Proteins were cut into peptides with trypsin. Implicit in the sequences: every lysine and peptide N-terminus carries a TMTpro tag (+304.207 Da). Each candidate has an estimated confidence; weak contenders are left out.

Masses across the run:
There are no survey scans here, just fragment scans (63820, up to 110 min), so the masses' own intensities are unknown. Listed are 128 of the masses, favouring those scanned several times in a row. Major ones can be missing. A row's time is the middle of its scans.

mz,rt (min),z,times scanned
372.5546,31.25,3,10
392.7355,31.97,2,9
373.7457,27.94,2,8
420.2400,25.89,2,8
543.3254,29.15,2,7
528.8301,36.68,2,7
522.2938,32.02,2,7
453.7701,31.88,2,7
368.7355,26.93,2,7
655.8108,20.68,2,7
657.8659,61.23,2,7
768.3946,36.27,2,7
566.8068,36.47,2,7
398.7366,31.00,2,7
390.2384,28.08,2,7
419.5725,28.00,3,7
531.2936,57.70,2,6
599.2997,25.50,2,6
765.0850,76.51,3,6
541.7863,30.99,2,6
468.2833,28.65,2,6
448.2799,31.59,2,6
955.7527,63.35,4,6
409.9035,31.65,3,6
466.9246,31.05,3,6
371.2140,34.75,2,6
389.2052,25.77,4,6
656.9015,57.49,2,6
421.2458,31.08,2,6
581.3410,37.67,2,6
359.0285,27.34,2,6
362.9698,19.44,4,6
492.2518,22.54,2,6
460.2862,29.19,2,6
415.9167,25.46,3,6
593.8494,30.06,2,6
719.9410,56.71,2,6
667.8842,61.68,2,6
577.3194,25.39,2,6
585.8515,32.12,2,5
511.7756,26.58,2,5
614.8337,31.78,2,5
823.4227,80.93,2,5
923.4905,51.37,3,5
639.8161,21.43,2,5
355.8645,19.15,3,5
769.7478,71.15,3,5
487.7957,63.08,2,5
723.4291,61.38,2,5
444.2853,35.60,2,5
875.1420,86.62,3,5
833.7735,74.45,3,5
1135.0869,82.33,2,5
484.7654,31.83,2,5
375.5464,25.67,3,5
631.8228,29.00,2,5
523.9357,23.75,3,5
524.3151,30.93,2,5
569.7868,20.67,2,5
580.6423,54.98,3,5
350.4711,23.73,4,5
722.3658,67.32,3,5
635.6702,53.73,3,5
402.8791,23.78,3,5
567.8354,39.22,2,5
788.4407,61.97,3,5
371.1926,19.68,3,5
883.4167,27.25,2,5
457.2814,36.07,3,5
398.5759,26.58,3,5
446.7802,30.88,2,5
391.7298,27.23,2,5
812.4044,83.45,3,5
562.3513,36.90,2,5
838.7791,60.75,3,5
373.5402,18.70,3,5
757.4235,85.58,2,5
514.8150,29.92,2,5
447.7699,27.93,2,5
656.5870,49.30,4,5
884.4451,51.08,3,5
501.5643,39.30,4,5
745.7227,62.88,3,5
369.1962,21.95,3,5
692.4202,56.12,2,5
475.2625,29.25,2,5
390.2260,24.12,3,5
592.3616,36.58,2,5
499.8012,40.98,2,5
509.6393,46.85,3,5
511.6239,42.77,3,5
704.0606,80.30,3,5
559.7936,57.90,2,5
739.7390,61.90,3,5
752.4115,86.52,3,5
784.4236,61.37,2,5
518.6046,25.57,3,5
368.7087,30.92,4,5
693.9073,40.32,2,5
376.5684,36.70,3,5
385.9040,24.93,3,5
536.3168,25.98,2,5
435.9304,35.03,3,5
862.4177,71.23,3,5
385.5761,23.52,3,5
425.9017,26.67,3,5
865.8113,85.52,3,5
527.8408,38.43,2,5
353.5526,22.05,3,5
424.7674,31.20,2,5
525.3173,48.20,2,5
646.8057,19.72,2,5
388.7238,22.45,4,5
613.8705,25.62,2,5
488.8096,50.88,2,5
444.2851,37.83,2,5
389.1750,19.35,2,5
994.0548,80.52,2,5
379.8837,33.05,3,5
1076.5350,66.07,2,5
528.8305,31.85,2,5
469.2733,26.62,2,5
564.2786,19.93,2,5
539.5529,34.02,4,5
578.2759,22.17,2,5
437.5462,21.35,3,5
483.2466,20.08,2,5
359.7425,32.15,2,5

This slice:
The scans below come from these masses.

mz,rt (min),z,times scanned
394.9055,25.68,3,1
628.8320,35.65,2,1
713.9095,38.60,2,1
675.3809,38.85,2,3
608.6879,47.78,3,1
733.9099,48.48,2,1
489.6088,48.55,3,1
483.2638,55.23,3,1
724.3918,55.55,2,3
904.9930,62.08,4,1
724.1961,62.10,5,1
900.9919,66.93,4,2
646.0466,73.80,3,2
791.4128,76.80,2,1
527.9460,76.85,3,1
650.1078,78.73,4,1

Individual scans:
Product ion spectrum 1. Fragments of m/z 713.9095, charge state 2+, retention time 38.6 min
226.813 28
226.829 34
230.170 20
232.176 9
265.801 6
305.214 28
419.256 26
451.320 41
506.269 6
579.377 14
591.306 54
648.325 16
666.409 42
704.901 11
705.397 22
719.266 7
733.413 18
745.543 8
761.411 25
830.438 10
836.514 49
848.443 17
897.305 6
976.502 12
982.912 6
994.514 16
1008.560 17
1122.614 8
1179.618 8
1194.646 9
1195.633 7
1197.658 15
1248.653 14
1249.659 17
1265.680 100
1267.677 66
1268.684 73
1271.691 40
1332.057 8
Ion assignments: y(1) at 451.320 | y(2) at 579.377 | y(3) at 666.409 | y(5) at 836.514 | y(7) at 1008.560 | b(1) at 419.256 | b(3) at 591.306 | b(4) at 648.325 | b(5) at 761.411 | b(6) at 848.443 | b(7) at 976.502 | b(6)-18 at 830.438 | a(5) at 733.413 | p-18^2 at 704.901 | p-17^2 at 705.397 | whole tag at 305.214
Top hit: NGDGISQK
Confidence: more likely than not, 80%
Also possible: NGDGLSQK [less likely, 20%]

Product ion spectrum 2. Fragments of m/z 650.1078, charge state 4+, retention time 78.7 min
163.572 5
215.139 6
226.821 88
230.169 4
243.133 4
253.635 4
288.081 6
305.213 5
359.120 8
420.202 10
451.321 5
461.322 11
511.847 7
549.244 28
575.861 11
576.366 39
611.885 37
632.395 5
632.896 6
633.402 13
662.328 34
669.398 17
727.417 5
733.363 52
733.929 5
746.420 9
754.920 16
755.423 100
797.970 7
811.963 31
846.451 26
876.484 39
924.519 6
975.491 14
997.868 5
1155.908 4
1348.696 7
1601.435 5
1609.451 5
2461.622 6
Ion assignments: y(3) at 420.202 | y(4) at 549.244 | y(5) at 662.328 | y(6) at 733.363 | y(7) at 846.451 | y(8) at 975.491 | b(3)^2 at 461.322 | b(4)^2 at 511.847 | b(5)^2 at 576.366 | b(6)^2 at 611.885 | b(7)^2 at 669.398 | b(9)^2 at 755.423 | b(10)^2 at 811.963 | b(11)^2 at 876.484 | b(9)-18^2 at 746.420 | b(12)-17^2 at 924.519 | int LT at 215.139 | int IE at 243.133 | int N[Deamidated]GD at 288.081 | int AN[Deamidated]GD at 359.120 | whole tag at 305.213
Top hit: KALTEAN[Deamidated]GDIELAIENMR
Confidence: almost certain, 99%

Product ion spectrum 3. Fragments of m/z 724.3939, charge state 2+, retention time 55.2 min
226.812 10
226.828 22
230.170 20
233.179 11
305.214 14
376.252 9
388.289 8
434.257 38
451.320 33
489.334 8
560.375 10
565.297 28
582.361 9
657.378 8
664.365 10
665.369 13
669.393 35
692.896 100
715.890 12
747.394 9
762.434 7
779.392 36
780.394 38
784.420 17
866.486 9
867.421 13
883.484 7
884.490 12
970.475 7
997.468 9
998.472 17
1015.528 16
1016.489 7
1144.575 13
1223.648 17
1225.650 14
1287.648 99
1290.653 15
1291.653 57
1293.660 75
Ion assignments: y(1) at 451.320 | y(2) at 582.361 | y(3) at 669.393 | y(4) at 784.420 | y(5) at 883.484 | b(1) at 434.257 | b(2) at 565.297 | b(3) at 664.365 | b(4) at 779.392 | b(6) at 997.468 | whole tag at 305.214
Top hit: EMVDSMK
Confidence: almost certain, 99%

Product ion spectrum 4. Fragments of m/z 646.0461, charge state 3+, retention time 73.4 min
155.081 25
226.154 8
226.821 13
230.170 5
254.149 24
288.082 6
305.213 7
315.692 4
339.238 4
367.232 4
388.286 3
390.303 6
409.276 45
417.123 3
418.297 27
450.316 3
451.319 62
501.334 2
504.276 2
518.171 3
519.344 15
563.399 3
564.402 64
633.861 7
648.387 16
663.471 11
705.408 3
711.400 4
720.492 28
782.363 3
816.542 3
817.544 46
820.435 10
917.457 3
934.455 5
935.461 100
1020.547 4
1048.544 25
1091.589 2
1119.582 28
Ion assignments: y(1) at 451.319 | y(2) at 564.402 | y(3) at 663.471 | y(4) at 720.492 | y(5) at 817.544 | y(5)^2 at 409.276 | y(7)^2 at 501.334 | b(1) at 418.297 | b(2) at 519.344 | b(3) at 648.387 | b(4) at 705.408 | b(5) at 820.435 | b(6) at 935.461 | b(7) at 1048.544 | b(8) at 1119.582 | b(6)-18 at 917.457 | a(1) at 390.303 | a(7) at 1020.547 | a(8) at 1091.589 | int PG at 155.081 | int PGV at 254.149 | int GDD at 288.082 | int PGVL at 367.232 | int Q[Deamidated]GDD at 417.123 | whole tag at 305.213
Top hit: ITQ[Deamidated]GDDLAPGVLK
Confidence: almost certain, 99%

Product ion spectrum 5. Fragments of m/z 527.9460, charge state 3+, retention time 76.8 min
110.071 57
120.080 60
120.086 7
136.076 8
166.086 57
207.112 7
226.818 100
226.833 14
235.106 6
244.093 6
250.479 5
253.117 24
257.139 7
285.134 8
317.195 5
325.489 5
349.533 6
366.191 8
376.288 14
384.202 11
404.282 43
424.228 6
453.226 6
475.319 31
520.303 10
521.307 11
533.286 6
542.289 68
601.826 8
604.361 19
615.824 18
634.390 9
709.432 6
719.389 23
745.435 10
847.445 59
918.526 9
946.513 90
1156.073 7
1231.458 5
Ion assignments: y(1) at 166.086 | y(2) at 253.117 | b(1) at 404.282 | b(2) at 475.319 | b(3) at 604.361 | b(4) at 719.389 | b(5) at 847.445 | b(6) at 946.513 | b(7)^2 at 542.289 | b(8)^2 at 615.824 | y(2)-18 at 235.106 | b(7)-18^2 at 533.286 | a(1) at 376.288 | int DQ at 244.093 | int HF-28 at 257.139 | int HF at 285.134 | int VHF at 384.202 | imm. H at 110.071 | imm. F at 120.080
Top hit: VAEDQVHFVSF
Confidence: almost certain, 99%

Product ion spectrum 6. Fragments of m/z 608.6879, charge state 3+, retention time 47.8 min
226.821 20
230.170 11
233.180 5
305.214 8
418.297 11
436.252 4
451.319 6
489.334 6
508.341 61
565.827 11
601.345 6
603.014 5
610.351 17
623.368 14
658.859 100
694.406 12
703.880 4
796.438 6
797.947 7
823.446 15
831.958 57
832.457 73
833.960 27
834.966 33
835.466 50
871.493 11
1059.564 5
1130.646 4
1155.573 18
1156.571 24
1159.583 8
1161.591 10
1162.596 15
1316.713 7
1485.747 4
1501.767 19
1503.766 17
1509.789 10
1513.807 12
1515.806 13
Ion assignments: y(1) at 451.319 | y(2) at 508.341 | y(3) at 623.368 | y(4) at 694.406 | y(5) at 823.446 | y(10)^2 at 703.880 | b(1) at 418.297 | b(2) at 489.334 | b(7) at 1130.646 | b(7)^2 at 565.827 | b(8)^2 at 601.345 | b(9) at 1316.713 | b(9)^2 at 658.859 | b(5)-17 at 871.493 | b(5)-17^2 at 436.252 | p-17^3 at 603.014 | whole tag at 305.214
Top hit: IANRELEAN[Deamidated]GK
Confidence: almost certain, 99%

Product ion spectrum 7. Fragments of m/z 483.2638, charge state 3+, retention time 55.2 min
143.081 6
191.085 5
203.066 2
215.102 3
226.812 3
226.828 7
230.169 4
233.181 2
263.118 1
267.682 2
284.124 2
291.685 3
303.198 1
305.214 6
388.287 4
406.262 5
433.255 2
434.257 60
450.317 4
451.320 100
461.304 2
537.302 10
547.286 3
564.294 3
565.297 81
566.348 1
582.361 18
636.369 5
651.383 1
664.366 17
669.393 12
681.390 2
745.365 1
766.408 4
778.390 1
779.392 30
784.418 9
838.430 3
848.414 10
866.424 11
Same neutral mass as scan 3, in a different charge state and at about the same time. Shared peaks include that scan's b(1), b(2), b(3), b(4), y(1), y(2), y(3) and y(4).
Ion assignments: y(1) at 451.320 | y(2) at 582.361 | y(2)^2 at 291.685 | y(3) at 669.393 | y(4) at 784.418 | b(1) at 434.257 | b(2) at 565.297 | b(3) at 664.366 | b(4) at 779.392 | b(5) at 866.424 | y(3)-18 at 651.383 | y(4)-18 at 766.408 | b(2)-18 at 547.286 | b(5)-18 at 848.414 | a(1) at 406.262 | a(2) at 537.302 | a(3) at 636.369 | a(5) at 838.430 | int DS at 203.066 | int VD at 215.102 | whole tag at 305.214
Top hit: EMVDSMK
Confidence: almost certain, 99%

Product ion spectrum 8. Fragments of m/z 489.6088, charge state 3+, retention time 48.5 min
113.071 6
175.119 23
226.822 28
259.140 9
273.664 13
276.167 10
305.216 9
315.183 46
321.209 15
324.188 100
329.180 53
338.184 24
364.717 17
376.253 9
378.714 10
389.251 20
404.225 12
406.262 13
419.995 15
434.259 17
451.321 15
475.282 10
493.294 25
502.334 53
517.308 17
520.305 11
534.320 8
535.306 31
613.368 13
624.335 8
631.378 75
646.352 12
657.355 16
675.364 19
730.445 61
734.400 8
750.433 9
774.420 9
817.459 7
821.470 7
Ion assignments: y(1) at 175.119 | y(3) at 404.225 | y(4) at 517.308 | y(5) at 646.352 | b(1) at 406.262 | b(2) at 493.294 | b(5) at 750.433 | b(6) at 821.470 | b(2)-18 at 475.282 | whole tag at 305.216
Top hit: TSLSGAELTQR
Confidence: highly likely, 95%

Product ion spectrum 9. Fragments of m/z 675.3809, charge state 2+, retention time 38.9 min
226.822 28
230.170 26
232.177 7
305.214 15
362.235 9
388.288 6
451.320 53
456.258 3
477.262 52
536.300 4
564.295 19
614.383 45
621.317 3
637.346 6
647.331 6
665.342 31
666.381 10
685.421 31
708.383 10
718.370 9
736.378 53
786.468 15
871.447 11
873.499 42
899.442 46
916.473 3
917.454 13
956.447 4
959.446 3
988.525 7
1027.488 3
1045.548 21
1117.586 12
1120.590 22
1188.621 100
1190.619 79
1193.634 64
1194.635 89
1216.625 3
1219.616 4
Ion assignments: y(1) at 451.320 | y(2) at 614.383 | y(3) at 685.421 | y(4) at 786.468 | y(5) at 873.499 | y(6) at 988.525 | b(1) at 362.235 | b(2) at 477.262 | b(3) at 564.295 | b(4) at 665.342 | b(5) at 736.378 | b(6) at 899.442 | b(4)-18 at 647.331 | b(5)-18 at 718.370 | a(3) at 536.300 | a(4) at 637.346 | a(5) at 708.383 | a(6) at 871.447 | p-18^2 at 666.381 | whole tag at 305.214
Top hit: GDSTAYK
Confidence: almost certain, 99%

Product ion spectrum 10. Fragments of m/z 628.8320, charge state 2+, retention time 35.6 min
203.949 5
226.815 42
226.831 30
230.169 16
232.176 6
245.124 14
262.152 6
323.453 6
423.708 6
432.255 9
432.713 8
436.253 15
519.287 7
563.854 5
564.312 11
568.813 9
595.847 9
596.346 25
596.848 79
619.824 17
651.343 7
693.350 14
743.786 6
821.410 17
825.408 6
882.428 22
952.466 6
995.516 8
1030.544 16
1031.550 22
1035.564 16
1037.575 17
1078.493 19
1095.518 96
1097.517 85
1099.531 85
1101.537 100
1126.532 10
Ion assignments: y(2) at 262.152 | y(4) at 432.255 | y(5) at 519.287 | y(7) at 693.350 | y(8) at 821.410 | b(1) at 436.253 | b(2) at 564.312 | b(3) at 651.343 | b(5) at 825.408 | b(6) at 882.428 | b(7) at 995.516 | y(2)-17 at 245.124 | p-18^2 at 619.824
Top hit: MQSSSGLSR
Confidence: almost certain, 99%

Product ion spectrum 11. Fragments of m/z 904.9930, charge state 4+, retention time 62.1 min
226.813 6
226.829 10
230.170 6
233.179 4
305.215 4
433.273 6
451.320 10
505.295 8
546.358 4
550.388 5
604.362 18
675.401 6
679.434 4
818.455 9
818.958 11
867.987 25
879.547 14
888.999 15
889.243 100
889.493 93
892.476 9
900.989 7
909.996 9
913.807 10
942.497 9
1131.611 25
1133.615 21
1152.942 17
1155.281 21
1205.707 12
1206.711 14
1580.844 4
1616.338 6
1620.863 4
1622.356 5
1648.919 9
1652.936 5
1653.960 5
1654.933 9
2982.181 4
Ion assignments: y(1) at 451.320 | y(2) at 550.388 | y(3) at 679.434 | y(5) at 879.547 | y(12)^2 at 818.455 | y(13)^2 at 867.987 | b(1) at 433.273 | b(2) at 546.358 | b(3) at 675.401 | p-64^4 at 888.999 | whole tag at 305.215 | y(12)^2 13C at 818.958
Top hit: QLEQEQM[Oxidation]KQDVPSFRPGDTVEVK
Confidence: highly likely, 90%

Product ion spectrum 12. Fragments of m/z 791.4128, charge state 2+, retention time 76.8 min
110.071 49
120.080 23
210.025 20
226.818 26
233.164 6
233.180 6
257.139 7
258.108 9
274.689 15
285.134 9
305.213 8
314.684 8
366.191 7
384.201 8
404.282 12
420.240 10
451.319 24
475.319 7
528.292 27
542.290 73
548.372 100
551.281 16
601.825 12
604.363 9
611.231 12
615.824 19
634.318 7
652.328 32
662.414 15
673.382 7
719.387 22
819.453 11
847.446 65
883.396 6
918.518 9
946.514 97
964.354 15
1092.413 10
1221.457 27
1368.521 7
Same neutral mass as scan 5, in a different charge state and at about the same time. Shared peaks include that scan's b(1), b(2), b(3), b(4), b(5), b(6), b(7)^2 and b(8)^2.
Ion assignments: b(1) at 404.282 | b(2) at 475.319 | b(3) at 604.363 | b(4) at 719.387 | b(5) at 847.446 | b(6) at 946.514 | b(7)^2 at 542.290 | b(8)^2 at 615.824 | a(5) at 819.453 | a(6) at 918.518 | int HF-28 at 257.139 | int HF at 285.134 | int VHF at 384.201 | imm. H at 110.071 | imm. F at 120.080 | whole tag at 305.213
Top hit: VAEDQVHFVSF
Confidence: almost certain, 98%

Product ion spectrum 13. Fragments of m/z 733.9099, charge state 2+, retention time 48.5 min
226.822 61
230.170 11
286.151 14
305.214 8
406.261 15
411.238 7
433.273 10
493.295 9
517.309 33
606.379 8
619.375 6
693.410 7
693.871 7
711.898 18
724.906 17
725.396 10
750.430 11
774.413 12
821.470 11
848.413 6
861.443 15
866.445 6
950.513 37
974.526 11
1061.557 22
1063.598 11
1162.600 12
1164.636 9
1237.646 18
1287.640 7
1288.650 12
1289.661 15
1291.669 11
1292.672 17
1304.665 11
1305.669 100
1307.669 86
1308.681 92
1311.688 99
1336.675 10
Same neutral mass as scan 8, at another charge and at about the same time. The peaks in common include scan 8's b(1), b(2), b(5), b(6) and y(4).
Ion assignments: y(4) at 517.309 | y(7) at 774.413 | y(8) at 861.443 | y(9) at 974.526 | y(10) at 1061.557 | b(1) at 406.261 | b(2) at 493.295 | b(3) at 606.379 | b(4) at 693.410 | b(5) at 750.430 | b(6) at 821.470 | b(7) at 950.513 | b(8) at 1063.598 | b(9) at 1164.636 | y(2)-17 at 286.151 | p-18^2 at 724.906 | p-17^2 at 725.396 | whole tag at 305.214
Top hit: TSLSGAELTQR
Confidence: almost certain, 99%

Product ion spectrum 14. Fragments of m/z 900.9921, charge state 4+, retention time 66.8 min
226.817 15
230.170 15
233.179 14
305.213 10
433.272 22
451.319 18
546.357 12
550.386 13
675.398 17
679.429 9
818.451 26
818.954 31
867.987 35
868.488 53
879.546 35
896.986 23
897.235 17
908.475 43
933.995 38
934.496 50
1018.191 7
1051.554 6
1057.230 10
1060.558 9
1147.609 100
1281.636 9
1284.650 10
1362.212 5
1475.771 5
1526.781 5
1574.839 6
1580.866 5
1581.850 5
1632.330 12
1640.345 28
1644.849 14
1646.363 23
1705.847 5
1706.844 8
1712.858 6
Compared with scan 11, the neutral mass is about 16.00 Da lighter. Recurring here: that scan's b(2), b(3), y(1), y(2), y(3), y(5), y(12)^2 and y(13)^2.
Ion assignments: y(1) at 451.319 | y(2) at 550.386 | y(3) at 679.429 | y(5) at 879.546 | y(12)^2 at 818.451 | y(13)^2 at 867.987 | b(1) at 433.272 | b(2) at 546.357 | b(3) at 675.398 | b(6) at 1060.558 | b(10)^2 at 933.995 | whole tag at 305.213 | y(12)^2 13C at 818.954 | y(13)^2 13C at 868.488 | b(10)^2 13C at 934.496
Top hit: QLEQEQMKQDVPSFRPGDTVEVK
Confidence: highly likely, 90%

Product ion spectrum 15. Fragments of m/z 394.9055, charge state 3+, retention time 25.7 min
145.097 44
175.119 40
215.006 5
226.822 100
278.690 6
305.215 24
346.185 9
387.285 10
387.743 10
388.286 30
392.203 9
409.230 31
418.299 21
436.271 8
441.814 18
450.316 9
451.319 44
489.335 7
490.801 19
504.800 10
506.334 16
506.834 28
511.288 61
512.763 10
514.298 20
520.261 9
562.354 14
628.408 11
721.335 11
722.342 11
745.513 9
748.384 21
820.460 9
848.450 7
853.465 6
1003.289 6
Ion assignments: y(1) at 175.119 | y(3) at 409.230 | b(1) at 418.299 | b(2) at 489.335 | b(4)^2 at 387.743 | b(5)^2 at 436.271 | b(6)^2 at 504.800 | y(3)-17 at 392.203 | y(4)-18 at 520.261 | y(6)-17 at 748.384 | b(3)-17 at 628.408 | whole tag at 305.215
Top hit: LAREPHR
Confidence: highly likely, 95%

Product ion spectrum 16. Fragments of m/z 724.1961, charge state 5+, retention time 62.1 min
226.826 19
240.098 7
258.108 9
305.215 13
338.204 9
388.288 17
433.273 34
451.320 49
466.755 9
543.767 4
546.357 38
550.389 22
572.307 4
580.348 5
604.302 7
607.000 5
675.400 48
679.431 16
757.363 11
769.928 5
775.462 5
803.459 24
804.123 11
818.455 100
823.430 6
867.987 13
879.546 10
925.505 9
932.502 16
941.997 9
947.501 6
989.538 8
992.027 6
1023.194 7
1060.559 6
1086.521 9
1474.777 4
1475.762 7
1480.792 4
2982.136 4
Same neutral mass as scan 11, at another charge and at about the same time. The peaks in common include that scan's b(2), b(3), y(1), y(2), y(3), y(5), y(12)^2 and y(13)^2.
Ion assignments: y(1) at 451.320 | y(2) at 550.389 | y(3) at 679.431 | y(5) at 879.546 | y(11)^2 at 769.928 | y(12)^2 at 818.455 | y(13)^2 at 867.987 | y(14)^2 at 925.505 | y(15)^2 at 989.538 | y(16)^3 at 804.123 | b(1) at 433.273 | b(2) at 546.357 | b(3) at 675.400 | b(4) at 803.459 | b(5) at 932.502 | b(6) at 1060.559 | b(10)^2 at 941.997 | b(21)^3 at 1023.194 | a(4) at 775.462 | int EQ-18 at 240.098 | int EQ at 258.108 | int M[Oxidation]K at 580.348 | int M[Oxidation]KQD at 823.430 | whole tag at 305.215
Top hit: QLEQEQM[Oxidation]KQDVPSFRPGDTVEVK
Confidence: almost certain, 99%

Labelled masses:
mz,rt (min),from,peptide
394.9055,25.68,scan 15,LAREPHR
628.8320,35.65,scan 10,MQSSSGLSR
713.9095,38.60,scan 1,NGDGISQK (I or L uncertain)
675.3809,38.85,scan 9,GDSTAYK
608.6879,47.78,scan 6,IANRELEAN[Deamidated]GK
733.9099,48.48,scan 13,TSLSGAELTQR
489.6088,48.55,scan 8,TSLSGAELTQR
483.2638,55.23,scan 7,EMVDSMK
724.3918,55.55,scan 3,EMVDSMK
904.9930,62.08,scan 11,QLEQEQM[Oxidation]KQDVPSFRPGDTVEVK
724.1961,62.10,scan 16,QLEQEQM[Oxidation]KQDVPSFRPGDTVEVK
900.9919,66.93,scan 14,QLEQEQMKQDVPSFRPGDTVEVK
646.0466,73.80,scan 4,ITQ[Deamidated]GDDLAPGVLK
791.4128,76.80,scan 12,VAEDQVHFVSF
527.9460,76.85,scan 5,VAEDQVHFVSF
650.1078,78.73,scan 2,KALTEAN[Deamidated]GDIELAIENMR